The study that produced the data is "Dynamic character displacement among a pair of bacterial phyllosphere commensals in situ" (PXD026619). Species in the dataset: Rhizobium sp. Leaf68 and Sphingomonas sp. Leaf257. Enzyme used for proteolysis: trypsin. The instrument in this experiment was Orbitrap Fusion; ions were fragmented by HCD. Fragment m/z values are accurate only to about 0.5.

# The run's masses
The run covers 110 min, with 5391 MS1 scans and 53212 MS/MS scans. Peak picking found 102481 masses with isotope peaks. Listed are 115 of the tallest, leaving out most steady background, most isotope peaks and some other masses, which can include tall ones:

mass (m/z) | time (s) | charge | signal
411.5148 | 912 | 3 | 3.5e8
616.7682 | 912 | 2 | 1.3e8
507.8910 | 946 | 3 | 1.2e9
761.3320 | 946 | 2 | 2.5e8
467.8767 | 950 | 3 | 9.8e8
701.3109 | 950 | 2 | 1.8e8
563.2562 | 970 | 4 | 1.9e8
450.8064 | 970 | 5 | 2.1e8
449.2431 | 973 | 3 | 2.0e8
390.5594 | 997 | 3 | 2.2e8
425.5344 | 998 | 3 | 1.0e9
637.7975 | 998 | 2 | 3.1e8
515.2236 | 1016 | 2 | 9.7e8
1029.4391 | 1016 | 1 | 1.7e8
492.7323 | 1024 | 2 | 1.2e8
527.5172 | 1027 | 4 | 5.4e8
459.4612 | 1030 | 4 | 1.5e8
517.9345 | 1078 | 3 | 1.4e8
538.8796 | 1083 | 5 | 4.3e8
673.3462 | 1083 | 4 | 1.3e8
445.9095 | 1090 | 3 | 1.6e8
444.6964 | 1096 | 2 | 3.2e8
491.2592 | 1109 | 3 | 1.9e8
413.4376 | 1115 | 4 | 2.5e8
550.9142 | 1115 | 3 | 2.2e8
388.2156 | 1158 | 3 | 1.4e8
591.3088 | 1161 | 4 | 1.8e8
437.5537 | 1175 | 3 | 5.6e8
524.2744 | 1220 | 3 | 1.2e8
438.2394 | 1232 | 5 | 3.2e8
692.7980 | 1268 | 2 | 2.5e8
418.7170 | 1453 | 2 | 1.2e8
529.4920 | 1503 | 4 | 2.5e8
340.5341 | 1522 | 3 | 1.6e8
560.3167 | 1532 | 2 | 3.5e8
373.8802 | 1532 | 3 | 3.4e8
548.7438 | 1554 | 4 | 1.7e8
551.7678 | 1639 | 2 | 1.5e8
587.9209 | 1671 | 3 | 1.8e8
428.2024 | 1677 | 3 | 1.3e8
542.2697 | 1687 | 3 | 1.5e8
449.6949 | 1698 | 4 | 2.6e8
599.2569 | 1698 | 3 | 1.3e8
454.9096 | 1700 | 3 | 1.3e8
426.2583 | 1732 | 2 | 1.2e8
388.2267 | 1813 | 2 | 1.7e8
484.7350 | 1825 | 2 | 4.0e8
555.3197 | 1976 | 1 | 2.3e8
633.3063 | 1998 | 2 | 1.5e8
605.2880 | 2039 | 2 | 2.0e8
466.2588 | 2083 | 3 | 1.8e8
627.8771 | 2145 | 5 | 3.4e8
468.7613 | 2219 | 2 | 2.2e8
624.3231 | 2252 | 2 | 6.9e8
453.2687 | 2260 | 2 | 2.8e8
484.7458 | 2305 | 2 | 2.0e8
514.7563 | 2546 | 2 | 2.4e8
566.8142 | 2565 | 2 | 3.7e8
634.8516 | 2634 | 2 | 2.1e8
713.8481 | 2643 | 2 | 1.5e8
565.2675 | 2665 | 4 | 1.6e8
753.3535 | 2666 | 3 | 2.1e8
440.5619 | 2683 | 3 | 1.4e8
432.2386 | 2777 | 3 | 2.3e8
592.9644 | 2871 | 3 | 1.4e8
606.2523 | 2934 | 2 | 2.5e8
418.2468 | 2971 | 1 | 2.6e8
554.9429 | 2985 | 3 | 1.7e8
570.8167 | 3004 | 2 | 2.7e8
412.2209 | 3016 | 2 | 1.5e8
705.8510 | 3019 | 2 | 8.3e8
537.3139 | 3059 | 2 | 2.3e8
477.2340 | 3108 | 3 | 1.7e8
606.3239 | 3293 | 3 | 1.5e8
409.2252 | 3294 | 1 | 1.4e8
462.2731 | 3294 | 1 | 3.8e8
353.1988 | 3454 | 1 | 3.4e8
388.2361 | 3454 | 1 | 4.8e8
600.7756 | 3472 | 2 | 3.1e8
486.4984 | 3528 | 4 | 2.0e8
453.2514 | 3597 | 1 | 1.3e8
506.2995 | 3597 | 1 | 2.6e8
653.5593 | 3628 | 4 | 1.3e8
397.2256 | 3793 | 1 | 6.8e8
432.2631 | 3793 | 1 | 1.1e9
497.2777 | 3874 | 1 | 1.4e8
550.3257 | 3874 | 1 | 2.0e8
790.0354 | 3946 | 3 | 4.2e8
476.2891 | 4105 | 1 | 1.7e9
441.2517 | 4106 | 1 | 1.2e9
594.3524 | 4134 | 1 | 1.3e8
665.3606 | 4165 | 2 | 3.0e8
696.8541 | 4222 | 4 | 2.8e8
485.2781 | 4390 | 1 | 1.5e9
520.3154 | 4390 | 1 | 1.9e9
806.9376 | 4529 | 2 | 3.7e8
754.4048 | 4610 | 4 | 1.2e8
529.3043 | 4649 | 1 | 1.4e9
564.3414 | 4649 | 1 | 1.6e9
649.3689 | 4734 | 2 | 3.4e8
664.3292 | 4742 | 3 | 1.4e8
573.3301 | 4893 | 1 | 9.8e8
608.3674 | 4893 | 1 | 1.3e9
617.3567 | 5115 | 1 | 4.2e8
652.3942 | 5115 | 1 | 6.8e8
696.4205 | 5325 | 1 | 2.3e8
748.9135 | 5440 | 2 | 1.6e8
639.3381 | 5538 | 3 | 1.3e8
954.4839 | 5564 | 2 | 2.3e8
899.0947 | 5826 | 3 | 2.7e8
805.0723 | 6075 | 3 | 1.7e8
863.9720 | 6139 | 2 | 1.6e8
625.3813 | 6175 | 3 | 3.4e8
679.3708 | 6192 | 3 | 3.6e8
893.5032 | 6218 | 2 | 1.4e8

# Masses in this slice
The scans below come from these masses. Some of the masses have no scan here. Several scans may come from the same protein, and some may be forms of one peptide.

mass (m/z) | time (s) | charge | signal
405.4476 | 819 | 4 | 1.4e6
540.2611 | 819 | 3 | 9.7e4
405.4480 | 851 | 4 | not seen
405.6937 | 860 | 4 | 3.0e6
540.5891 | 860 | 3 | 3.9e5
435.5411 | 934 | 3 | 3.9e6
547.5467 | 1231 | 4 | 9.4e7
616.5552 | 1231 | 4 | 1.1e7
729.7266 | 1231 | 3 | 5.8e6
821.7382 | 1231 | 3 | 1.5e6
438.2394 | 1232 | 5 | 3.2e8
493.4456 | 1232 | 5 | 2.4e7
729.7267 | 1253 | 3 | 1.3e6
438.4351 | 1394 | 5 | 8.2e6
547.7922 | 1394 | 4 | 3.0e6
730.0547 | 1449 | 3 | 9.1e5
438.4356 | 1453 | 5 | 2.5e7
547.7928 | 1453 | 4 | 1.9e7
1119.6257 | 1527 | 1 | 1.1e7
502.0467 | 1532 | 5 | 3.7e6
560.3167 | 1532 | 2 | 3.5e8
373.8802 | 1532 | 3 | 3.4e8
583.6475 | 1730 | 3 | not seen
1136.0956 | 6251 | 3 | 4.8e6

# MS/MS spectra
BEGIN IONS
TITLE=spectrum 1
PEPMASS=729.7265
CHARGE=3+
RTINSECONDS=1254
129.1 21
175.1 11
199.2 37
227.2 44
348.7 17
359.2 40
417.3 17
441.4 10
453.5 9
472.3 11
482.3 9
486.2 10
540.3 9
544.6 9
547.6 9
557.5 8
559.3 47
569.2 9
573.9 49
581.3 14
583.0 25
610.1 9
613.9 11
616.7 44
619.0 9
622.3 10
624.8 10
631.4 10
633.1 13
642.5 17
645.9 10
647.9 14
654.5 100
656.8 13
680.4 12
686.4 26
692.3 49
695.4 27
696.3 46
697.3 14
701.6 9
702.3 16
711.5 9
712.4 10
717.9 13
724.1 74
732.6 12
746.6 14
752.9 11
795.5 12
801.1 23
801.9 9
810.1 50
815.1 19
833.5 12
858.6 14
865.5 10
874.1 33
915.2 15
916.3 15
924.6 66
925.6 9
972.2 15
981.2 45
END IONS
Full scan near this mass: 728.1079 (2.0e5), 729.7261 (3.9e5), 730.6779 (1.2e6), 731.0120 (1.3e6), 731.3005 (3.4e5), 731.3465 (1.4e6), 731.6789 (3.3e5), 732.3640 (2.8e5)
Putative IDs:
1) ILLTKNDKDAGGQHHSIPSR | 99%
Peak assignments: y1 at 175.1, y3 at 359.2, y4 at 472.3, y5 at 559.3, y6 at 696.3, y6²⁺ at 348.7, y7 at 833.5, y7²⁺ at 417.3, y11²⁺ at 573.9, y12²⁺ at 631.4, y13²⁺ at 695.4, y14²⁺ at 752.9, y15²⁺ at 810.1, y16²⁺ at 874.1, y17²⁺ at 924.6, y17³⁺ at 616.7, y18²⁺ at 981.2, y18³⁺ at 654.5, y19³⁺ at 692.3, b2 at 227.2, b4 at 441.4, b5 at 569.2, b12²⁺ at 613.9, b14²⁺ at 746.6, b15²⁺ at 815.1, b16²⁺ at 858.6, b17²⁺ at 915.2, a2 at 199.2, p-H2O³⁺ at 724.1, y6 iso1 at 697.3

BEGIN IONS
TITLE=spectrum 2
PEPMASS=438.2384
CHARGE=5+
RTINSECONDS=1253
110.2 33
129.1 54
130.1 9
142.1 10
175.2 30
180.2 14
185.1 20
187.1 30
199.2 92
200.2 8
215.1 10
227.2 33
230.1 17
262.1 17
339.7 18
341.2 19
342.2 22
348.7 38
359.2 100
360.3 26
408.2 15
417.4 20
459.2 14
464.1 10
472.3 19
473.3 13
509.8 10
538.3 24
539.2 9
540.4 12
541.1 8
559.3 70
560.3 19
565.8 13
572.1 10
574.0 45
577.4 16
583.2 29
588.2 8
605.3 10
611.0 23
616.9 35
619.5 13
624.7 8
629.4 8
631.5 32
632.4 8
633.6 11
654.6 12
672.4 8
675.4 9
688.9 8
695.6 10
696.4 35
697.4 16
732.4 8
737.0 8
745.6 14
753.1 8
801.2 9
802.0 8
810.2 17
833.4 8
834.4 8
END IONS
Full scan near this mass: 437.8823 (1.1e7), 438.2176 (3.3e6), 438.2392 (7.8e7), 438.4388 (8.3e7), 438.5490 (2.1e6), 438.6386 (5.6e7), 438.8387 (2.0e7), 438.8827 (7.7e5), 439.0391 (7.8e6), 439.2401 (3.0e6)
The same neutral mass as scan 1, in a different charge state and at about the same time. Shared peaks include scan 1's y7, y7²⁺, y11²⁺, y12²⁺, y13²⁺, y14²⁺, y15²⁺ and y17³⁺.
Putative IDs:
1) ILLTKNDKDAGGQHHSIPSR | 99%
Peak assignments: y1 at 175.2, y2 at 262.1, y3 at 359.2, y3²⁺ at 180.2, y4 at 472.3, y5 at 559.3, y6 at 696.4, y6²⁺ at 348.7, y7 at 833.4, y7²⁺ at 417.4, y9²⁺ at 509.8, y10²⁺ at 538.3, y11²⁺ at 574.0, y12²⁺ at 631.5, y13²⁺ at 695.6, y14²⁺ at 753.1, y15²⁺ at 810.2, y17³⁺ at 616.9, b2 at 227.2, y3-H2O at 341.2, a2 at 199.2, y3-NH3 or b6²⁺ at 342.2, b8²⁺ or y13³⁺ at 464.1, imm. H at 110.2, y3 iso1 at 360.3, y5 iso1 at 560.3, y6 iso1 at 697.4

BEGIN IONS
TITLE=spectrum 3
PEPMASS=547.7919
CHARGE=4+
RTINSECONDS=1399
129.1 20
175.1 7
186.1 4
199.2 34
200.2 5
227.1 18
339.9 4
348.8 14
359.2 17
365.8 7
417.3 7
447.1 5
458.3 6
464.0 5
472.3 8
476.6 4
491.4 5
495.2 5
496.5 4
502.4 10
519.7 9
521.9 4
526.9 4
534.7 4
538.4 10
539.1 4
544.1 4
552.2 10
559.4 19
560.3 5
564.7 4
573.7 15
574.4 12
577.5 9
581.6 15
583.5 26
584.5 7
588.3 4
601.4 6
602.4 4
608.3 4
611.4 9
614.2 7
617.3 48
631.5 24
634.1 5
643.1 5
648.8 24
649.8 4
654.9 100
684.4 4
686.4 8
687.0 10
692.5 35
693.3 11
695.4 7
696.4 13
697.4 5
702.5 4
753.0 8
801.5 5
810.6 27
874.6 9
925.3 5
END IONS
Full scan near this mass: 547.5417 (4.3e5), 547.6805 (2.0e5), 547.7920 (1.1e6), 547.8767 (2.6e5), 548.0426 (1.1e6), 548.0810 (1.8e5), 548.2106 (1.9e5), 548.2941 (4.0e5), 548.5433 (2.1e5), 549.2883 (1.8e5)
Compared with scan 1, the neutral mass is about 0.98 Da heavier. Shared peaks include scan 1's y6²⁺, y11²⁺, y12²⁺, y13²⁺, y14²⁺, y16²⁺, y18³⁺ and y19³⁺.
Putative IDs:
1) ILLTKN(deam)DKDAGGQHHSIPSR | 98%
Peak assignments: y1 at 175.1, y3 at 359.2, y4 at 472.3, y5 at 559.4, y6 at 696.4, y6²⁺ at 348.8, y10²⁺ at 538.4, y11²⁺ at 573.7, y12²⁺ at 631.5, y13²⁺ at 695.4, y14²⁺ at 753.0, y14³⁺ at 502.4, y15²⁺ at 810.6, y16²⁺ at 874.6, y16³⁺ at 583.5, y17³⁺ at 617.3, y18³⁺ at 654.9, y19³⁺ at 692.5, b2 at 227.1, b6 at 684.4, a2 at 199.2, y5 iso1 at 560.3, y6 iso1 at 697.4

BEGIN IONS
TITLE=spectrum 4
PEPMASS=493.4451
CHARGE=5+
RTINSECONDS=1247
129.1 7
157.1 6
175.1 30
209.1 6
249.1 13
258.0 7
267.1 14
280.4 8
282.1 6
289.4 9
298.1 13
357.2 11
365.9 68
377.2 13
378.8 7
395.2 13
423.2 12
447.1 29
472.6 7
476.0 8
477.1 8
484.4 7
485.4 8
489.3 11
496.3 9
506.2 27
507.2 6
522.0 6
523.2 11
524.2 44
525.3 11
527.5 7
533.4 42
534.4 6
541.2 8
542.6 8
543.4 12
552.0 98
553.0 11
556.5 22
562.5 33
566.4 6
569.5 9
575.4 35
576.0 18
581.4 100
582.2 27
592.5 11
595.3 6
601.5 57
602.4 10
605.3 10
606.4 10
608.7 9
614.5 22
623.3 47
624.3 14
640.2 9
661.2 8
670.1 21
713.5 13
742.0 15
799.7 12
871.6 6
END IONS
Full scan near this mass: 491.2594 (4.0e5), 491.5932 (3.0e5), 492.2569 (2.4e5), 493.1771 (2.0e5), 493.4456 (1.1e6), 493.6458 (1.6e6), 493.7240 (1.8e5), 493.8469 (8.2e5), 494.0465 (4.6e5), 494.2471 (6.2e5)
Putative IDs:
1) EHQEVVGSDGSHVGTVDKVRGDR | 99%
Peak assignments: y1 at 175.1, y6²⁺ at 365.9, y7²⁺ at 423.2, y9²⁺ at 523.2, y10²⁺ at 552.0, y11²⁺ at 601.5, y12²⁺ at 670.1, y12³⁺ at 447.1, y13²⁺ at 713.5, y14²⁺ at 742.0, y15²⁺ at 799.7, y15³⁺ at 533.4, y16³⁺ at 562.5, y17²⁺ at 871.6, y17³⁺ at 581.4, y18³⁺ at 614.5, b2 at 267.1, b3 at 395.2, b4 at 524.2, b5 at 623.3, y1-H2O at 157.1, y11-H2O²⁺ at 592.5, b2-H2O at 249.1, b3-H2O at 377.2, b4-H2O at 506.2, b5-H2O at 605.3, a5 at 595.3, b4 iso1 at 525.3, b5 iso1 at 624.3

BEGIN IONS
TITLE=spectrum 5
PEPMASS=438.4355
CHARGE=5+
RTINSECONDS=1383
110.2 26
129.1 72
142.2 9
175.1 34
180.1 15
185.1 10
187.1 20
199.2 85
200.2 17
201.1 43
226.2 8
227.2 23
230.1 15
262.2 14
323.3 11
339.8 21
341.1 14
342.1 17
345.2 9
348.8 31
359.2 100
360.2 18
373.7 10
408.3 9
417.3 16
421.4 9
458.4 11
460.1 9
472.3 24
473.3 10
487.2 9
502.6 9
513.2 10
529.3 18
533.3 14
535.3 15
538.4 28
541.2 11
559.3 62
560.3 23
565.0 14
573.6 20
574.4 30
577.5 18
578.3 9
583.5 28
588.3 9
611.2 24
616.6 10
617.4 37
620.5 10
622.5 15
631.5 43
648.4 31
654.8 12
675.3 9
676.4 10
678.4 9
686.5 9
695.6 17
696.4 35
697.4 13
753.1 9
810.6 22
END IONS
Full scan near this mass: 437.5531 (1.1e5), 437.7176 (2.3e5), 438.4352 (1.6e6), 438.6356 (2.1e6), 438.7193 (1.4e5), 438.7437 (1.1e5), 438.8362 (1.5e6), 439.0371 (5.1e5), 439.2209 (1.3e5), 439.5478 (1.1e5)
The same neutral mass as scan 3, in a different charge state and at about the same time. Shared peaks include scan 3's y6, y6²⁺, y10²⁺, y12²⁺, y13²⁺, y14²⁺, y15²⁺ and y17³⁺.
Putative IDs:
1) ILLTKN(deam)DKDAGGQHHSIPSR | 90%
2) ILLTKNDKDAGGQ(deam)HHSIPSR | 5%
Peak assignments (best match): y1 at 175.1, y2 at 262.2, y3 at 359.2, y3²⁺ at 180.1, y4 at 472.3, y5 at 559.3, y6 at 696.4, y6²⁺ at 348.8, y7²⁺ at 417.3, y10²⁺ at 538.4, y12²⁺ at 631.5, y13²⁺ at 695.6, y14²⁺ at 753.1, y15²⁺ at 810.6, y17³⁺ at 617.4, b2 at 227.2, y3-NH3 at 342.1, a2 at 199.2, b13²⁺ or y6-H2O at 678.4, y3 iso1 at 360.2, y4 iso1 at 473.3, y5 iso1 at 560.3, y6 iso1 at 697.4

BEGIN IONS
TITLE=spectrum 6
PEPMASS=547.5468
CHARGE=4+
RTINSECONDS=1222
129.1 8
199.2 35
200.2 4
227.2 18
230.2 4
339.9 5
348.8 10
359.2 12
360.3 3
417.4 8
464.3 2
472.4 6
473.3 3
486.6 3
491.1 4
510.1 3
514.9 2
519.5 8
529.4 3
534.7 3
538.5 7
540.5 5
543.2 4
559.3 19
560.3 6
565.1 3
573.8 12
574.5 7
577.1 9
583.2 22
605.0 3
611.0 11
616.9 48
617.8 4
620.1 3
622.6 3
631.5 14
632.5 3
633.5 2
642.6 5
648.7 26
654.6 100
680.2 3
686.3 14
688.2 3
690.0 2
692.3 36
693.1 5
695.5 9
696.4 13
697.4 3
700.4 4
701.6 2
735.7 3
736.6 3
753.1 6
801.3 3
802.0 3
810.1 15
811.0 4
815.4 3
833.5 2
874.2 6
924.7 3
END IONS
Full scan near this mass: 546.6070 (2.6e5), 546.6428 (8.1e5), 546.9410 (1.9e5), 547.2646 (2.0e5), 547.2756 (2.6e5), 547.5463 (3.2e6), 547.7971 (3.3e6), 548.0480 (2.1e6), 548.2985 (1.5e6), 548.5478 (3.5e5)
The same neutral mass as scan 1, in a different charge state. Recurring here: that scan's y12²⁺, y13²⁺, y14²⁺, y15²⁺, y17²⁺, y17³⁺, y18³⁺ and y19³⁺.
Putative IDs:
1) ILLTKNDKDAGGQHHSIPSR | 99%
Peak assignments: y3 at 359.2, y4 at 472.4, y5 at 559.3, y6 at 696.4, y6²⁺ at 348.8, y7 at 833.5, y7²⁺ at 417.4, y10²⁺ at 538.5, y11²⁺ at 573.8, y12²⁺ at 631.5, y13²⁺ at 695.5, y14²⁺ at 753.1, y15²⁺ at 810.1, y16³⁺ at 583.2, y17²⁺ at 924.7, y17³⁺ at 616.9, y18³⁺ at 654.6, y19³⁺ at 692.3, b2 at 227.2, a2 at 199.2, y13-H2O²⁺ or y19-H2O³⁺ at 686.3, y3 iso1 at 360.3, y5 iso1 at 560.3, y6 iso1 at 697.4

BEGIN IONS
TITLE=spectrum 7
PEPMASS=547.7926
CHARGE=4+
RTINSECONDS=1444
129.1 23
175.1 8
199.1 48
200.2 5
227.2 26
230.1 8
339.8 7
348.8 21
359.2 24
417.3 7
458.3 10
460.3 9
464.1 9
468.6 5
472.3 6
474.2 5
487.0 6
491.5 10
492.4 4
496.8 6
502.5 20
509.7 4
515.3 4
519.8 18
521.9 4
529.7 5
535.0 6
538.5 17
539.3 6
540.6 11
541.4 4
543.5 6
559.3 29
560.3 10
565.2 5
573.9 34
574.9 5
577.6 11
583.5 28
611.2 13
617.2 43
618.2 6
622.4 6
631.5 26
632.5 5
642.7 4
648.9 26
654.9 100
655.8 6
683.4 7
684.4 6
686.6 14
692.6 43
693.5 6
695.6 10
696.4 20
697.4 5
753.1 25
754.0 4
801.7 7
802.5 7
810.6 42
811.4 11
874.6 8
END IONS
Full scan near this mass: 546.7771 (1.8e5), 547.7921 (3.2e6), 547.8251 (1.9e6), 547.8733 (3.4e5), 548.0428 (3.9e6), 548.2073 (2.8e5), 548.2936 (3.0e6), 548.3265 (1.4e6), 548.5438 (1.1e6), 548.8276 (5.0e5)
The same neutral mass as scan 5, in a different charge state. The peaks in common include scan 5's y6, y6²⁺, y10²⁺, y12²⁺, y13²⁺, y14²⁺, y15²⁺ and y17³⁺.
Putative IDs:
1) ILLTKN(deam)DKDAGGQHHSIPSR | 95%
Peak assignments: y1 at 175.1, y3 at 359.2, y4 at 472.3, y5 at 559.3, y6 at 696.4, y6²⁺ at 348.8, y10²⁺ at 538.5, y11²⁺ at 573.9, y12²⁺ at 631.5, y13²⁺ at 695.6, y14²⁺ at 753.1, y14³⁺ at 502.5, y15²⁺ at 810.6, y15³⁺ at 540.6, y16²⁺ at 874.6, y16³⁺ at 583.5, y17³⁺ at 617.2, y18³⁺ at 654.9, y19³⁺ at 692.6, b2 at 227.2, a2 at 199.1, y13³⁺ or b8²⁺ at 464.1, y13-H2O²⁺ or y19-H2O³⁺ at 686.6, y5 iso1 at 560.3, y6 iso1 at 697.4

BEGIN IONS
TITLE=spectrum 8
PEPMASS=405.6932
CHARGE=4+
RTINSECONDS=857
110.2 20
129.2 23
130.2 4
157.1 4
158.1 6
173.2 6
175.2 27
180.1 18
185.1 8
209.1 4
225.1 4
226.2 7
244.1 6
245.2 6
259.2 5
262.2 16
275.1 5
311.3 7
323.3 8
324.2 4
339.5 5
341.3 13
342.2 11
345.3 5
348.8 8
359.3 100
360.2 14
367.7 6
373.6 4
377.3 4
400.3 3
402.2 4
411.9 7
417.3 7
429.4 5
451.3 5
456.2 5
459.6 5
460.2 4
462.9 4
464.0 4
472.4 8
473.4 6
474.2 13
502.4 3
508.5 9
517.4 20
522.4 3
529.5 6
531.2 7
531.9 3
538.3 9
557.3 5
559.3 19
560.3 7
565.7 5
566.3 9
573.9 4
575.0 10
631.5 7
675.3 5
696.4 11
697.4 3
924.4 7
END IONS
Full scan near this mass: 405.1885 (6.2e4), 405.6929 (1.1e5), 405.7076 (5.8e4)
Compared with scan 3, the neutral mass is about 568.39 Da lighter. The peaks in common include scan 3's y1, y3, y4, y5, y6, y10²⁺ and y11²⁺.
Putative IDs:
1) N(deam)DKDAGGQHHSIPSR | 98%
Peak assignments: y1 at 175.2, y2 at 262.2, y3 at 359.3, y4 at 472.4, y5 at 559.3, y6 at 696.4, y7²⁺ at 417.3, y10²⁺ at 538.3, y11²⁺ at 573.9, b4 at 474.2, b9 at 924.4, b10²⁺ at 531.2, b11²⁺ at 575.0, y1-H2O at 157.1, y1-NH3 at 158.1, y2-H2O at 244.1, y2-NH3 at 245.2, b4-H2O at 456.2, b3²⁺ or y3²⁺ at 180.1, y3-H2O or b3-H2O at 341.3, y6²⁺ or b10-H2O³⁺ at 348.8, imm. H at 110.2, y3 iso1 at 360.2, y5 iso1 at 560.3, y6 iso1 at 697.4

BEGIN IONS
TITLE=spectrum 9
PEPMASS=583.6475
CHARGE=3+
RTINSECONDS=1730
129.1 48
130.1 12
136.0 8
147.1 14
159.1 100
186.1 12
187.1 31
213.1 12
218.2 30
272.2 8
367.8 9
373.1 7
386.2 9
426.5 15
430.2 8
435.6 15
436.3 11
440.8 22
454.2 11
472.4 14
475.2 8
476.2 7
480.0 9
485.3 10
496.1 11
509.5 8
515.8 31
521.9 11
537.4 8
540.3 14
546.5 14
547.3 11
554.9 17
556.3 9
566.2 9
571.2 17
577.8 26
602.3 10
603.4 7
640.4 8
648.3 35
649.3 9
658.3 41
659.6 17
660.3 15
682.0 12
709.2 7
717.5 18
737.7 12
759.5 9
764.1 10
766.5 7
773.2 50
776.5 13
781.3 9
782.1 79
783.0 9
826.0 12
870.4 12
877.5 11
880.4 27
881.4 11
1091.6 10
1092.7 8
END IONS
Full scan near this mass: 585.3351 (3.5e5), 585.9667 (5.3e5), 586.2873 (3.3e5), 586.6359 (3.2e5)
Putative IDs:
1) SVEDKVTLTKTAEEAK | 99%
Peak assignments: y1 at 147.1, y2 at 218.2, y5 at 547.3, y6 at 648.3, y7 at 776.5, y8 at 877.5, y9²⁺ at 496.1, y10 at 1091.6, y10²⁺ at 546.5, y13²⁺ at 717.5, y14²⁺ at 782.1, y14³⁺ at 521.9, b2 at 187.1, b6 at 658.3, b7 at 759.5, b14²⁺ at 766.5, y1-H2O at 129.1, y8-H2O²⁺ at 430.2, b6-H2O at 640.4, a2 at 159.1, p-H2O³⁺ at 577.8, y6 iso1 at 649.3, y10 iso1 at 1092.7

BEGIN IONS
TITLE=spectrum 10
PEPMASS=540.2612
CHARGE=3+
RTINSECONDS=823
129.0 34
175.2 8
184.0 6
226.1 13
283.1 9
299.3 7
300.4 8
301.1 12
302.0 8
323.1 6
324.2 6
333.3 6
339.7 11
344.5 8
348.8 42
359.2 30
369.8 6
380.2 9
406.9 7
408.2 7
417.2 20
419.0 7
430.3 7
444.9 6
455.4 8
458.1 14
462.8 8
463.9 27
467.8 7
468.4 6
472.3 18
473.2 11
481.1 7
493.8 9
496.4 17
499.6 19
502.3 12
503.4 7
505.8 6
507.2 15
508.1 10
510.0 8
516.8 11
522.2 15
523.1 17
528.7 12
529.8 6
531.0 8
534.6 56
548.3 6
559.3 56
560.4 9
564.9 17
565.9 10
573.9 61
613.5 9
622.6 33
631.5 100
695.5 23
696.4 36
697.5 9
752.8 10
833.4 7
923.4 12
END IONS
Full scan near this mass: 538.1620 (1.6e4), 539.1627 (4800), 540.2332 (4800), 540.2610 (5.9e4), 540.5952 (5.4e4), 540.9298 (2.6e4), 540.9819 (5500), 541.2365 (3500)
Against scan 8, the neutral mass is about 0.98 Da lighter. Shared peaks include scan 8's b10²⁺, y1, y3, y4, y5, y6, y7²⁺ and y11²⁺.
Putative IDs:
1) NDKDAGGQHHSIPSR | 99%
Peak assignments: y1 at 175.2, y3 at 359.2, y4 at 472.3, y5 at 559.3, y6 at 696.4, y6²⁺ at 348.8, y7 at 833.4, y7²⁺ at 417.2, y9²⁺ at 510.0, y11²⁺ at 573.9, y12²⁺ at 631.5, y13²⁺ at 695.5, y13³⁺ at 463.9, y14²⁺ at 752.8, y14³⁺ at 502.3, b6²⁺ at 301.1, b9 at 923.4, b10²⁺ at 531.0, y7-H2O²⁺ at 408.2, b10-NH3²⁺ or b10-H2O²⁺ at 522.2, p-H2O³⁺ at 534.6, y5 iso1 at 560.4, y6 iso1 at 697.5

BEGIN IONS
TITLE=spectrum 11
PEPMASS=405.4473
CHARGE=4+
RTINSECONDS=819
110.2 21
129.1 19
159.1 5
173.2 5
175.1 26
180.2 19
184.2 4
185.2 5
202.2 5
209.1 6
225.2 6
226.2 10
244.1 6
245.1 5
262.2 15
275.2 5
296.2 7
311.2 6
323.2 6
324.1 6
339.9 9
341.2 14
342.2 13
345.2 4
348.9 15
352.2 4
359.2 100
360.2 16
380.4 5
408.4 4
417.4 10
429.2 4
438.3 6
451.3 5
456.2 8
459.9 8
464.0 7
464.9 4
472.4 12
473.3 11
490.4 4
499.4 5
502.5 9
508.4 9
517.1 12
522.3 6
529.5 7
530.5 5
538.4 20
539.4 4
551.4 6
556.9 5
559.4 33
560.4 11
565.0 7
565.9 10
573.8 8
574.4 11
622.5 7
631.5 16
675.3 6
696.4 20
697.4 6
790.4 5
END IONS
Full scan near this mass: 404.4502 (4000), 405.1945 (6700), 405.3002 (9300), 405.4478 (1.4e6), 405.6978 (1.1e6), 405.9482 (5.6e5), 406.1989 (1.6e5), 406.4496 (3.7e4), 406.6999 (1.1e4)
The same neutral mass as scan 10, at another charge and at about the same time. Shared peaks include that scan's y4, y5, y6, y6²⁺, y7²⁺, y11²⁺, y12²⁺ and y14³⁺.
Putative IDs:
1) NDKDAGGQHHSIPSR | 99%
Peak assignments: y1 at 175.1, y2 at 262.2, y3 at 359.2, y4 at 472.4, y5 at 559.4, y6 at 696.4, y6²⁺ at 348.9, y7²⁺ at 417.4, y10²⁺ at 538.4, y11²⁺ at 573.8, y12²⁺ at 631.5, y14³⁺ at 502.5, b11²⁺ at 574.4, y2-H2O at 244.1, b4-NH3 at 456.2, a2 at 202.2, y3-H2O or b3-NH3 at 341.2, imm. H at 110.2, y3 iso1 at 360.2, y5 iso1 at 560.4, y6 iso1 at 697.4

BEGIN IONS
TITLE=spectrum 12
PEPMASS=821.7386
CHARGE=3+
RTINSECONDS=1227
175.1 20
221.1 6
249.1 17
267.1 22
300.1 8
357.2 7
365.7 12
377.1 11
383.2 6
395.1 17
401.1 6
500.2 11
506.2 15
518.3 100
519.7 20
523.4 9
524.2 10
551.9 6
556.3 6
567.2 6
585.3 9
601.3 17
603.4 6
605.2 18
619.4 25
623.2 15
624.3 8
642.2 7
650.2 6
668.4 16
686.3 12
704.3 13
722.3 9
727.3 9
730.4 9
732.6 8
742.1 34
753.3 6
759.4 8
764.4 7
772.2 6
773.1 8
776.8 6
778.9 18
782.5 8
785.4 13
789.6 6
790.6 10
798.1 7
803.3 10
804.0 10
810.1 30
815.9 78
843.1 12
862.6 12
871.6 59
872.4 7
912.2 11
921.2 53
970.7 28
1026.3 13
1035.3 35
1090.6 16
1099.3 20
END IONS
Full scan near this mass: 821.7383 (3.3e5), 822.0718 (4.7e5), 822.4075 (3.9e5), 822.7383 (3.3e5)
Same neutral mass as scan 4, at another charge and at about the same time. Recurring here: that scan's b5, y1, y6²⁺, y9²⁺, y10²⁺, y11²⁺, y14²⁺ and y17²⁺.
Putative IDs:
1) EHQEVVGSDGSHVGTVDKVRGDR | 99%
Peak assignments: y1 at 175.1, y6 at 730.4, y6²⁺ at 365.7, y9²⁺ at 523.4, y10²⁺ at 551.9, y11²⁺ at 601.3, y14²⁺ at 742.1, y16²⁺ at 843.1, y17²⁺ at 871.6, y18²⁺ at 921.2, y19²⁺ at 970.7, y20²⁺ at 1035.3, y21²⁺ at 1099.3, y22³⁺ at 778.9, b2 at 267.1, b3 at 395.1, b4 at 524.2, b5 at 623.2, b6 at 722.3, b10²⁺ at 519.7, b16²⁺ at 810.1, y5-NH3 at 585.3, y17-H2O²⁺ at 862.6, b2-H2O at 249.1, b3-H2O at 377.1, b4-H2O at 506.2, b5-H2O at 605.2, b6-H2O or y13-H2O²⁺ at 704.3, p-H2O³⁺ at 815.9

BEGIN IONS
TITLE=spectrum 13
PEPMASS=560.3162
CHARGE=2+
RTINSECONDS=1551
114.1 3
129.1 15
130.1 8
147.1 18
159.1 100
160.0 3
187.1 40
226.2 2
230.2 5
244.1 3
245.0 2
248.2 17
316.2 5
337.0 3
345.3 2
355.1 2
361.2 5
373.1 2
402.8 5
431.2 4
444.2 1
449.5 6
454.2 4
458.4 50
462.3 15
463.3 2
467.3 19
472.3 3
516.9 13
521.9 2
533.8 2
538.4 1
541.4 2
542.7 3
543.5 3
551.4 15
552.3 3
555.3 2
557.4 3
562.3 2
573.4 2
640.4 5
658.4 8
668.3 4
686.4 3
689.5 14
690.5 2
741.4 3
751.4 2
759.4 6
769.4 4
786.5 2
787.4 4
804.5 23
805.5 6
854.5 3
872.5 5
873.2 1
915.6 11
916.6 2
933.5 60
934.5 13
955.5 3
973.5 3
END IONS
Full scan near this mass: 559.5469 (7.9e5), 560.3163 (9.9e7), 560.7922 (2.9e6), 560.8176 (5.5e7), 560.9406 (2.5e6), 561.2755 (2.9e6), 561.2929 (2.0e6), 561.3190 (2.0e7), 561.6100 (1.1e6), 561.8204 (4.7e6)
Relative to scan 9, this peptide measures about 629.30 Da lighter. The peaks in common include scan 9's b2, b6, b7 and y1. Shifted by that mass, divided by the ion's charge: that scan's y8 to 248.2 (y2 here), y10 to 462.3 (y4 here), y13²⁺ to 402.8 (y7²⁺ here), y14²⁺ to 467.3 (y8²⁺ here).
Putative IDs:
1) SVEDKVTLTK | 99%
Peak assignments: y1 at 147.1, y2 at 248.2, y3 at 361.2, y4 at 462.3, y6 at 689.5, y7 at 804.5, y7²⁺ at 402.8, y8 at 933.5, y8²⁺ at 467.3, y9²⁺ at 516.9, b2 at 187.1, b3 at 316.2, b4 at 431.2, b6 at 658.4, b7 at 759.4, b8 at 872.5, b9 at 973.5, y1-H2O at 129.1, y2-H2O at 230.2, y7-H2O at 786.5, y7-NH3 at 787.4, y8-H2O at 915.6, y8-H2O²⁺ at 458.4, b6-H2O at 640.4, b7-H2O at 741.4, b8-H2O at 854.5, b9-H2O at 955.5, a2 at 159.1, p-H2O²⁺ at 551.4, y4 iso1 at 463.3, y6 iso1 at 690.5, y7 iso1 at 805.5, y8 iso1 at 934.5

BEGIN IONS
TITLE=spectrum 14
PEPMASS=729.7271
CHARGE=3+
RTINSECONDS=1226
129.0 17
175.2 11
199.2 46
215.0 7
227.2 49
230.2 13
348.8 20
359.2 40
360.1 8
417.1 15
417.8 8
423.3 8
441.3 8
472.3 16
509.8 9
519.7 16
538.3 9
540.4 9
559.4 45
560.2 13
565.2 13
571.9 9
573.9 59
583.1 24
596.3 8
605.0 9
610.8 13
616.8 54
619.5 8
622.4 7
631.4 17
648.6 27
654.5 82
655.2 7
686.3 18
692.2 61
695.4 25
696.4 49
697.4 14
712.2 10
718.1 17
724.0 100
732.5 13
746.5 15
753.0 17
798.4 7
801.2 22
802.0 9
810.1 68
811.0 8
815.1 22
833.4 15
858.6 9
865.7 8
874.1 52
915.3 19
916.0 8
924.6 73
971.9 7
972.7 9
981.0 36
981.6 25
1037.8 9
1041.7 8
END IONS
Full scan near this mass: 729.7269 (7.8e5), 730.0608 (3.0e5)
The same neutral mass as scan 6, in a different charge state and at about the same time. Recurring here: that scan's y13²⁺, y14²⁺, y15²⁺, y16³⁺, y17²⁺, y17³⁺, y18³⁺ and y19³⁺.
Putative IDs:
1) ILLTKNDKDAGGQHHSIPSR | 99%
Peak assignments: y1 at 175.2, y3 at 359.2, y4 at 472.3, y5 at 559.4, y6 at 696.4, y6²⁺ at 348.8, y7 at 833.4, y9²⁺ at 509.8, y10²⁺ at 538.3, y11²⁺ at 573.9, y12²⁺ at 631.4, y13²⁺ at 695.4, y14²⁺ at 753.0, y15²⁺ at 810.1, y15³⁺ at 540.4, y16²⁺ at 874.1, y16³⁺ at 583.1, y17²⁺ at 924.6, y17³⁺ at 616.8, y18²⁺ at 981.0, y18³⁺ at 654.5, y19²⁺ at 1037.8, y19³⁺ at 692.2, b2 at 227.2, b4 at 441.3, b7 at 798.4, b9 at 1041.7, b14²⁺ at 746.5, b15²⁺ at 815.1, b16²⁺ at 858.6, b17²⁺ at 915.3, y12-H2O²⁺ at 622.4, y18-H2O²⁺ at 971.9, b4-H2O at 423.3, a2 at 199.2, p-H2O³⁺ at 724.0, y3 iso1 at 360.1, y5 iso1 at 560.2, y6 iso1 at 697.4

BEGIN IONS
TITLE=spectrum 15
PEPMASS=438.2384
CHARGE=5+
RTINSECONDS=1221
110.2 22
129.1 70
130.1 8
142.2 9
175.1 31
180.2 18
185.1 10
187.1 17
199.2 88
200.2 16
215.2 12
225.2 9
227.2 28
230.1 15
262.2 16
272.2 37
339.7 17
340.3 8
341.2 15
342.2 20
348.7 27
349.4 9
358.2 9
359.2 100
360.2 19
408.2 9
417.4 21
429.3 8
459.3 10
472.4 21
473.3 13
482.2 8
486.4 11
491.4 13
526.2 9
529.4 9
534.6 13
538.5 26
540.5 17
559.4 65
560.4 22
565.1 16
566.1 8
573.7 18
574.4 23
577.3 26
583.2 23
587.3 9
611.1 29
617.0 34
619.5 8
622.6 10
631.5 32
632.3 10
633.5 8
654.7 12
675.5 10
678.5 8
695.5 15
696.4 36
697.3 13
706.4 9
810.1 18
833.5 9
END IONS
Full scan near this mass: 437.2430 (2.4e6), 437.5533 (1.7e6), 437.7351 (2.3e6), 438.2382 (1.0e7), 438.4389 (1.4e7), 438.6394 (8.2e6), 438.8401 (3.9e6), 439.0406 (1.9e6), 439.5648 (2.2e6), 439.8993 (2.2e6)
The same precursor as scan 2. Recurring here: scan 2's y6, y7, y7²⁺, y10²⁺, y12²⁺, y13²⁺, y15²⁺ and y17³⁺.
Putative IDs:
1) ILLTKNDKDAGGQHHSIPSR | 99%
Peak assignments: y1 at 175.1, y2 at 262.2, y3 at 359.2, y3²⁺ at 180.2, y4 at 472.4, y5 at 559.4, y6 at 696.4, y7 at 833.5, y7²⁺ at 417.4, y10²⁺ at 538.5, y12²⁺ at 631.5, y13²⁺ at 695.5, y15²⁺ at 810.1, y17³⁺ at 617.0, b2 at 227.2, b3 at 340.3, y3-H2O at 341.2, a2 at 199.2, y3-NH3 or b6²⁺ at 342.2, imm. H at 110.2, y3 iso1 at 360.2, y5 iso1 at 560.4, y6 iso1 at 697.3

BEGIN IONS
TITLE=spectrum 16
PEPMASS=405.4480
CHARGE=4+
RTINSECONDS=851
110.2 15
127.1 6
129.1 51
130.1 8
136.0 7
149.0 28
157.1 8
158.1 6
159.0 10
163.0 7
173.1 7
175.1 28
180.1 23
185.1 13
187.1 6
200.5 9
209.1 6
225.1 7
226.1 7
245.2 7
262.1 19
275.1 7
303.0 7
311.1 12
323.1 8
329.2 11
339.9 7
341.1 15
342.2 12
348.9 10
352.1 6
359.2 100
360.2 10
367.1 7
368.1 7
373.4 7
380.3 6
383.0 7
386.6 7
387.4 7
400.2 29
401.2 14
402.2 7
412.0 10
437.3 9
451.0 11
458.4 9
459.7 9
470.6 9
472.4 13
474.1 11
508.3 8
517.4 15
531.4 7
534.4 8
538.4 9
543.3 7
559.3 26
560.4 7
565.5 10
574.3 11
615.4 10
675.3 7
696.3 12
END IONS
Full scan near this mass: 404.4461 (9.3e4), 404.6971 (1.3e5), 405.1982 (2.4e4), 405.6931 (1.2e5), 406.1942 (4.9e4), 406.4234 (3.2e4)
The same neutral mass as scan 10, in a different charge state and at about the same time. Shared peaks include that scan's y1, y3, y5 and y6.
Putative IDs:
1) NDKDAGGQHHSIPSR | 99%
Peak assignments: y1 at 175.1, y2 at 262.1, y3 at 359.2, y5 at 559.3, y6 at 696.3, y10²⁺ at 538.4, y2-NH3 at 245.2, b3-NH3 or y3-H2O at 341.1, y4 or y8-H2O²⁺ at 472.4, imm. H at 110.2, y3 iso1 at 360.2, y5 iso1 at 560.4

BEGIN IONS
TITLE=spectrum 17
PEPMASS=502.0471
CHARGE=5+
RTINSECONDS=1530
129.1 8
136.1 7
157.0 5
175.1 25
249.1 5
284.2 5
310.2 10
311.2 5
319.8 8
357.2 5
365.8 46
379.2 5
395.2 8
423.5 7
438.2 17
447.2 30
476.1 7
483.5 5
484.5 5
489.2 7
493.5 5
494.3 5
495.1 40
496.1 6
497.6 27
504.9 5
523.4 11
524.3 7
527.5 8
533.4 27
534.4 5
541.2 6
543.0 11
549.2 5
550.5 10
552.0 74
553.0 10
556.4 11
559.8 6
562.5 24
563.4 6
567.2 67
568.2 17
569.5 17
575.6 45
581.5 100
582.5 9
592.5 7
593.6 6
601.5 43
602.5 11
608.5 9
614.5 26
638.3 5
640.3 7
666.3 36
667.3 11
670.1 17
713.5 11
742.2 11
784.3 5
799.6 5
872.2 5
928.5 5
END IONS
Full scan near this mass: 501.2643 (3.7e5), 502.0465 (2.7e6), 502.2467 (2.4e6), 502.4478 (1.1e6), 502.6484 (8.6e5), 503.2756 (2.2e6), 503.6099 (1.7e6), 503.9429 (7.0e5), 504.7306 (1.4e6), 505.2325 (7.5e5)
Compared with scan 12, the neutral mass is about 43.01 Da heavier. The peaks in common include scan 12's y1, y6²⁺, y9²⁺, y10²⁺, y11²⁺ and y14²⁺. Moved by the same mass, divided by the ion's charge: scan 12's b2 to 310.2, b3 to 438.2, b4 to 567.2, b5 to 666.3, b10²⁺ to 541.2.
Putative IDs:
1) (carb)-EHQEVVGSDGSHVGTVDKVRGDR | 75%
2) none of these | 25%
Peak assignments: y1 at 175.1, y6²⁺ at 365.8, y9²⁺ at 523.4, y10²⁺ at 552.0, y11²⁺ at 601.5, y12²⁺ at 670.1, y12³⁺ at 447.2, y13²⁺ at 713.5, y14²⁺ at 742.2, y14³⁺ at 495.1, y15²⁺ at 799.6, y15³⁺ at 533.4, y16³⁺ at 562.5, y17³⁺ at 581.5, y18³⁺ at 614.5, b2 at 310.2, b3 at 438.2, b4 at 567.2, b4²⁺ at 284.2, b5 at 666.3, b10²⁺ at 541.2, b4-H2O at 549.2, a5 at 638.3, b4 iso1 at 568.2, b5 iso1 at 667.3

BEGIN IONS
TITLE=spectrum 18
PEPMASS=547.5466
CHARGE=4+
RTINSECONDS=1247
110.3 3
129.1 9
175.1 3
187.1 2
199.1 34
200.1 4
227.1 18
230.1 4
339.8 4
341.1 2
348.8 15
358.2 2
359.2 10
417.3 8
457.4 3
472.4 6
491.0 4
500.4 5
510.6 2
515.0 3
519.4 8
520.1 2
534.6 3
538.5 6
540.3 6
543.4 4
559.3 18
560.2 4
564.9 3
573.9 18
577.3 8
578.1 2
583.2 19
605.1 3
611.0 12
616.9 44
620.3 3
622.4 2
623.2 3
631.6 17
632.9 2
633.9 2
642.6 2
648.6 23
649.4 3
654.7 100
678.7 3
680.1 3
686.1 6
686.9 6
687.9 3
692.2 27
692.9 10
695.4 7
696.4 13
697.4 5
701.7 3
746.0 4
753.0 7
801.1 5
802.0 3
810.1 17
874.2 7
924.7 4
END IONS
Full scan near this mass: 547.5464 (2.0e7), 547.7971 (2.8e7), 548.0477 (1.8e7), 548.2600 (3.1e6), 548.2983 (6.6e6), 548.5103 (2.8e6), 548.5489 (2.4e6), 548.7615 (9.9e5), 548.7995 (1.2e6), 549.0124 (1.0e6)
Same neutral mass as scan 1, at another charge and at about the same time. Shared peaks include scan 1's y11²⁺, y12²⁺, y13²⁺, y14²⁺, y15²⁺, y17³⁺, y18³⁺ and y19³⁺.
Putative IDs:
1) ILLTKNDKDAGGQHHSIPSR | 99%
Peak assignments: y1 at 175.1, y3 at 359.2, y4 at 472.4, y5 at 559.3, y6 at 696.4, y6²⁺ at 348.8, y11²⁺ at 573.9, y12²⁺ at 631.6, y13²⁺ at 695.4, y14²⁺ at 753.0, y15²⁺ at 810.1, y16³⁺ at 583.2, y17³⁺ at 616.9, y18³⁺ at 654.7, y19³⁺ at 692.2, b2 at 227.1, a2 at 199.1, y18-H2O³⁺ or y18-NH3³⁺ at 648.6, y5 iso1 at 560.2, y6 iso1 at 697.4

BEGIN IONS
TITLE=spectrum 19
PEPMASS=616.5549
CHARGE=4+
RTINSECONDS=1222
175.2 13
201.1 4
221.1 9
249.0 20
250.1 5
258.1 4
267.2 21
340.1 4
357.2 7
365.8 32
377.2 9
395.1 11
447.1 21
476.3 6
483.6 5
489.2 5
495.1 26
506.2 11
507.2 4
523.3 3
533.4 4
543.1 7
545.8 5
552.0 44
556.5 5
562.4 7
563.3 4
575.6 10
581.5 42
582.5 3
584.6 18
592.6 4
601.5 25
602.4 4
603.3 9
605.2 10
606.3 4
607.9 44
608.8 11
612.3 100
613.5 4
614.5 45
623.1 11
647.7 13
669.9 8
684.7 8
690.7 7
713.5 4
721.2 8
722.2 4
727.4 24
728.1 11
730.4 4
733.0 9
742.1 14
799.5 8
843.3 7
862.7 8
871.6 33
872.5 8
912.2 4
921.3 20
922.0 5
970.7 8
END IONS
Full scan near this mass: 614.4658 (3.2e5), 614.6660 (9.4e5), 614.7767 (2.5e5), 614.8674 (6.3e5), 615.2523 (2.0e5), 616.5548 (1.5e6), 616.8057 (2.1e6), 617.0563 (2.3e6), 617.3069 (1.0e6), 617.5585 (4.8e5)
The same neutral mass as scan 4, at another charge and at about the same time. The peaks in common include scan 4's y11²⁺, y12²⁺, y12³⁺, y14²⁺, y15²⁺, y17²⁺, y17³⁺ and y18³⁺.
Putative IDs:
1) EHQEVVGSDGSHVGTVDKVRGDR | 99%
Peak assignments: y1 at 175.2, y6 at 730.4, y6²⁺ at 365.8, y9²⁺ at 523.3, y10²⁺ at 552.0, y11²⁺ at 601.5, y12²⁺ at 669.9, y12³⁺ at 447.1, y14²⁺ at 742.1, y14³⁺ at 495.1, y15²⁺ at 799.5, y17²⁺ at 871.6, y17³⁺ at 581.5, y18²⁺ at 921.3, y18³⁺ at 614.5, y19²⁺ at 970.7, y19³⁺ at 647.7, b2 at 267.2, b3 at 395.1, b2-H2O at 249.0, b3-H2O at 377.2, b4-H2O at 506.2, b5-H2O at 605.2, b5 or b12-H2O²⁺ at 623.1, y14-H2O²⁺ or y21³⁺ at 733.0, p-H2O⁴⁺ at 612.3

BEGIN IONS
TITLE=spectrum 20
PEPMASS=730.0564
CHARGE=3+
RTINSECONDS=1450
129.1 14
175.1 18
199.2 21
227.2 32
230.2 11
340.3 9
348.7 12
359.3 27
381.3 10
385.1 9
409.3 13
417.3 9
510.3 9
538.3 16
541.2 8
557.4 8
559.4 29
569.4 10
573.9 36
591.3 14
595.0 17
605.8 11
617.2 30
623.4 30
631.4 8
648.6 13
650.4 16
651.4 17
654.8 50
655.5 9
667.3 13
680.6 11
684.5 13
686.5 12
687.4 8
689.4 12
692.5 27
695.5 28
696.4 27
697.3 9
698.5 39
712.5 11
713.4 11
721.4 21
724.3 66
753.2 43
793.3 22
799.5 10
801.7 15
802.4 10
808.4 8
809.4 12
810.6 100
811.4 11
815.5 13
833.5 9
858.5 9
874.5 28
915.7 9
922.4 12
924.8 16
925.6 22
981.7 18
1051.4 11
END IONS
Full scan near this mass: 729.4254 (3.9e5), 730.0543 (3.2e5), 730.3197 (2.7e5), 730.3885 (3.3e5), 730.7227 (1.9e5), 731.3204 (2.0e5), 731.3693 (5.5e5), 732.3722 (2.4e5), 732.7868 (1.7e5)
The same neutral mass as scan 7, in a different charge state and at about the same time. The peaks in common include that scan's y11²⁺, y12²⁺, y13²⁺, y14²⁺, y15²⁺, y16²⁺, y17³⁺ and y18³⁺.
Putative IDs:
1) ILLTKN(deam)DKDAGGQHHSIPSR | 98%
Peak assignments: y1 at 175.1, y3 at 359.3, y5 at 559.4, y6 at 696.4, y6²⁺ at 348.7, y7 at 833.5, y7²⁺ at 417.3, y10²⁺ at 538.3, y11²⁺ at 573.9, y12²⁺ at 631.4, y13²⁺ at 695.5, y14²⁺ at 753.2, y15²⁺ at 810.6, y16²⁺ at 874.5, y17³⁺ at 617.2, y18²⁺ at 981.7, y18³⁺ at 654.8, b2 at 227.2, b3 at 340.3, b5 at 569.4, b6 at 684.5, b7 at 799.5, b10²⁺ at 557.4, b17²⁺ at 915.7, a2 at 199.2, b15²⁺ or y7-H2O at 815.5, p-H2O³⁺ at 724.3, y6 iso1 at 697.3

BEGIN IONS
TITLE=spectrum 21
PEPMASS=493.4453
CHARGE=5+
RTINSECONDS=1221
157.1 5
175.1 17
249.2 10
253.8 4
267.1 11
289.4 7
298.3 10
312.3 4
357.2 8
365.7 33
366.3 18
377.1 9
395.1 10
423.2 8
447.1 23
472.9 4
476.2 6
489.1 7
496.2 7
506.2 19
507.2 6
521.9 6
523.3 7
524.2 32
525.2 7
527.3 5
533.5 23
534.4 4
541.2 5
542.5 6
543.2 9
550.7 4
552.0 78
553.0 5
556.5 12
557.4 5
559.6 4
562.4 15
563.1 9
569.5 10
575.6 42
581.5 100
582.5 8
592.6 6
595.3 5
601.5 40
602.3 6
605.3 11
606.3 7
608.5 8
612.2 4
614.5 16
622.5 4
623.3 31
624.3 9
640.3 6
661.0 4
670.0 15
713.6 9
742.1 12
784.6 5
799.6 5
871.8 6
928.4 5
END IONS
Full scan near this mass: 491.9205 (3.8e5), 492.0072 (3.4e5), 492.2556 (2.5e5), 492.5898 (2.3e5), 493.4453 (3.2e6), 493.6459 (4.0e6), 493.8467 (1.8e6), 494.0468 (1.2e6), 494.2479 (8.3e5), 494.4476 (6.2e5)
The same neutral mass as scan 19, at another charge and at about the same time. Shared peaks include that scan's y10²⁺, y11²⁺, y12²⁺, y12³⁺, y14²⁺, y15²⁺, y17³⁺ and y18³⁺.
Putative IDs:
1) EHQEVVGSDGSHVGTVDKVRGDR | 99%
Peak assignments: y1 at 175.1, y6²⁺ at 365.7, y7²⁺ at 423.2, y9²⁺ at 523.3, y10²⁺ at 552.0, y11²⁺ at 601.5, y12²⁺ at 670.0, y12³⁺ at 447.1, y13²⁺ at 713.6, y14²⁺ at 742.1, y15²⁺ at 799.6, y15³⁺ at 533.5, y16³⁺ at 562.4, y17³⁺ at 581.5, y18³⁺ at 614.5, b2 at 267.1, b3 at 395.1, b4 at 524.2, b5 at 623.3, b5²⁺ at 312.3, b11²⁺ at 563.1, y1-H2O at 157.1, b2-H2O at 249.2, b3-H2O at 377.1, b4-H2O at 506.2, b5-H2O at 605.3, a4 at 496.2, a5 at 595.3, b4 iso1 at 525.2, b5 iso1 at 624.3

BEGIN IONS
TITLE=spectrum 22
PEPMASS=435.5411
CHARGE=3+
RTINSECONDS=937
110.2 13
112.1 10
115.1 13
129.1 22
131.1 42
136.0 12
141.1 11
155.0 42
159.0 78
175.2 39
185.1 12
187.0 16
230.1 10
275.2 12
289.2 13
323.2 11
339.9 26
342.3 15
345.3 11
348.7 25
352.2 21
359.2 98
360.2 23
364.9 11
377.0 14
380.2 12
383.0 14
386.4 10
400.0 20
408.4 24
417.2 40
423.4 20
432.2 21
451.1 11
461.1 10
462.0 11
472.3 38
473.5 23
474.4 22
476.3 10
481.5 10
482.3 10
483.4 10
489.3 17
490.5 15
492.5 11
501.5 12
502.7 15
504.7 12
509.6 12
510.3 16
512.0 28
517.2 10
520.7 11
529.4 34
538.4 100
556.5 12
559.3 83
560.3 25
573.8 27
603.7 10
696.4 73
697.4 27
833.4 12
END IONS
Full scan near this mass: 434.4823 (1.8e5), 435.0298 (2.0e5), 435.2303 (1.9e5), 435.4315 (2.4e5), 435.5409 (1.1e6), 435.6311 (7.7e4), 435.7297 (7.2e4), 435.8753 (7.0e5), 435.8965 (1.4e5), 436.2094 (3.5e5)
Relative to scan 11, the neutral mass is about 314.16 Da lighter. Recurring here: scan 11's y1, y3, y4, y5, y6, y10²⁺ and y11²⁺.
Putative IDs:
1) (carb)-DAGGQHHSIPSR | 85%
2) none of these | 15%
Peak assignments: y1 at 175.2, y3 at 359.2, y4 at 472.3, y5 at 559.3, y6 at 696.4, y8²⁺ at 481.5, y10²⁺ at 538.4, y11²⁺ at 573.8, b1 at 159.0, b2 at 230.1, y10-H2O²⁺ at 529.4, a1 at 131.1, y6²⁺ or b10³⁺ at 348.7, y7²⁺ or b8²⁺ at 417.2, b8 or y7 at 833.4, imm. H at 110.2, y3 iso1 at 360.2, y5 iso1 at 560.3, y6 iso1 at 697.4

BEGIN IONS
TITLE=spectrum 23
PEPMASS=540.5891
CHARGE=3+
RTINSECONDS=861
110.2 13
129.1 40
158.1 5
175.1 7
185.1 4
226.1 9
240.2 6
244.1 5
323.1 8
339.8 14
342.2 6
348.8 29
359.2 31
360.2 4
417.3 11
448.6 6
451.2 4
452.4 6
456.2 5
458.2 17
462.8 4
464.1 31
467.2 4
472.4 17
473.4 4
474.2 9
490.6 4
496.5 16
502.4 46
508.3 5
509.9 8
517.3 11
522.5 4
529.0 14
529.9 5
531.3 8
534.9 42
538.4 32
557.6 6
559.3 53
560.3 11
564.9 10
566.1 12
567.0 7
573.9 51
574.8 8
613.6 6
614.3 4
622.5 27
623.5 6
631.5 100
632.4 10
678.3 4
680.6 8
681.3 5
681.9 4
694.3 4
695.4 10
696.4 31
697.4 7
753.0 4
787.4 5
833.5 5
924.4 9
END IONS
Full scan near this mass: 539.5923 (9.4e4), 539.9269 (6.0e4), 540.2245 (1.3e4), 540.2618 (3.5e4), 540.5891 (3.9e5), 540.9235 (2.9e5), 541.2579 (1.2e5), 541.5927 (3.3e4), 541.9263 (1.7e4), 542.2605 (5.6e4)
The same neutral mass as scan 8, in a different charge state and at about the same time. Recurring here: scan 8's b10²⁺, y1, y4, y5, y6, y7²⁺, y10²⁺ and y11²⁺.
Putative IDs:
1) N(deam)DKDAGGQHHSIPSR | 98%
Peak assignments: y1 at 175.1, y4 at 472.4, y5 at 559.3, y6 at 696.4, y7 at 833.5, y7²⁺ at 417.3, y9²⁺ at 509.9, y10²⁺ at 538.4, y11²⁺ at 573.9, y13²⁺ at 695.4, y13³⁺ at 464.1, y14²⁺ at 753.0, y14³⁺ at 502.4, b4 at 474.2, b8 at 787.4, b9 at 924.4, b9²⁺ at 462.8, b10²⁺ at 531.3, y1-NH3 at 158.1, y2-H2O at 244.1, y6-H2O at 678.3, y11-H2O²⁺ at 564.9, b4-H2O at 456.2, a5 at 517.3, y6²⁺ or b10-H2O³⁺ at 348.8, y3 or b3 at 359.2, b12-H2O²⁺ or y12-H2O²⁺ at 622.5, y12²⁺ or b12²⁺ at 631.5, p-H2O³⁺ at 534.9, imm. H at 110.2, y4 iso1 at 473.4, y5 iso1 at 560.3, y6 iso1 at 697.4

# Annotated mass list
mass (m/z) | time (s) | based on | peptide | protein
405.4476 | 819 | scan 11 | NDKDAGGQHHSIPSR | DUF2171 domain-containing protein (A0ABU5LPN5)
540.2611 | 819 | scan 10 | NDKDAGGQHHSIPSR | DUF2171 domain-containing protein (A0ABU5LPN5)
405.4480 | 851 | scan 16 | NDKDAGGQHHSIPSR | DUF2171 domain-containing protein (A0ABU5LPN5)
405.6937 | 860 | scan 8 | N(deam)DKDAGGQHHSIPSR | DUF2171 domain-containing protein (A0ABU5LPN5)
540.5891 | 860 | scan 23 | N(deam)DKDAGGQHHSIPSR | DUF2171 domain-containing protein (A0ABU5LPN5)
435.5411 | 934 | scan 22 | (carb)-DAGGQHHSIPSR | DUF2171 domain-containing protein (A0ABU5LPN5)
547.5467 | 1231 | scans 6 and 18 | ILLTKNDKDAGGQHHSIPSR | DUF2171 domain-containing protein (A0ABU5LPN5)
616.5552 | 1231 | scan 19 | EHQEVVGSDGSHVGTVDKVRGDR | DUF2171 domain-containing protein (A0ABU5LPN5)
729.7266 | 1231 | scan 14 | ILLTKNDKDAGGQHHSIPSR | DUF2171 domain-containing protein (A0ABU5LPN5)
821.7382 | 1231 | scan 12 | EHQEVVGSDGSHVGTVDKVRGDR | DUF2171 domain-containing protein (A0ABU5LPN5)
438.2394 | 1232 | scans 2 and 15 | ILLTKNDKDAGGQHHSIPSR | DUF2171 domain-containing protein (A0ABU5LPN5)
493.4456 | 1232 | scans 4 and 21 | EHQEVVGSDGSHVGTVDKVRGDR | DUF2171 domain-containing protein (A0ABU5LPN5)
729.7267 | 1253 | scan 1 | ILLTKNDKDAGGQHHSIPSR | DUF2171 domain-containing protein (A0ABU5LPN5)
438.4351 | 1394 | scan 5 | ILLTKN(deam)DKDAGGQHHSIPSR (site uncertain) | DUF2171 domain-containing protein (A0ABU5LPN5)
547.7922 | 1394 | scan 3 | ILLTKN(deam)DKDAGGQHHSIPSR | DUF2171 domain-containing protein (A0ABU5LPN5)
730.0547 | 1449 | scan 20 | ILLTKN(deam)DKDAGGQHHSIPSR | DUF2171 domain-containing protein (A0ABU5LPN5)
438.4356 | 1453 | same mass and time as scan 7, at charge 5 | ILLTKN(deam)DKDAGGQHHSIPSR | DUF2171 domain-containing protein (A0ABU5LPN5)
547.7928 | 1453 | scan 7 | ILLTKN(deam)DKDAGGQHHSIPSR | DUF2171 domain-containing protein (A0ABU5LPN5)
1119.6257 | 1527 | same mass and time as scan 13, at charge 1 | SVEDKVTLTK | DUF2171 domain-containing protein (A0ABU5LPN5)
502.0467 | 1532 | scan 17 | (carb)-EHQEVVGSDGSHVGTVDKVRGDR (uncertain) | DUF2171 domain-containing protein (A0ABU5LPN5), if the peptide is right
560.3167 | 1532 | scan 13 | SVEDKVTLTK | DUF2171 domain-containing protein (A0ABU5LPN5)
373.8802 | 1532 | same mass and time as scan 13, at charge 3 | SVEDKVTLTK | DUF2171 domain-containing protein (A0ABU5LPN5)
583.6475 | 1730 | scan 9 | SVEDKVTLTKTAEEAK | DUF2171 domain-containing protein (A0ABU5LPN5)
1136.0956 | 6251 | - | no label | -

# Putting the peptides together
- Scans 1, 2, 3, 4, 5, 6, 7, 8, 9, 10, 11, 12, 13, 14, 15, 16, 18, 19, 20, 21, 22 and 23: 6 peptides of DUF2171 domain-containing protein (N4G62_07690, A0ABU5LPN5, Sphingomonas sanguinis). These scans cover residues 283-325 and 329-344 of its 433 residues. Scan 17 may belong here too.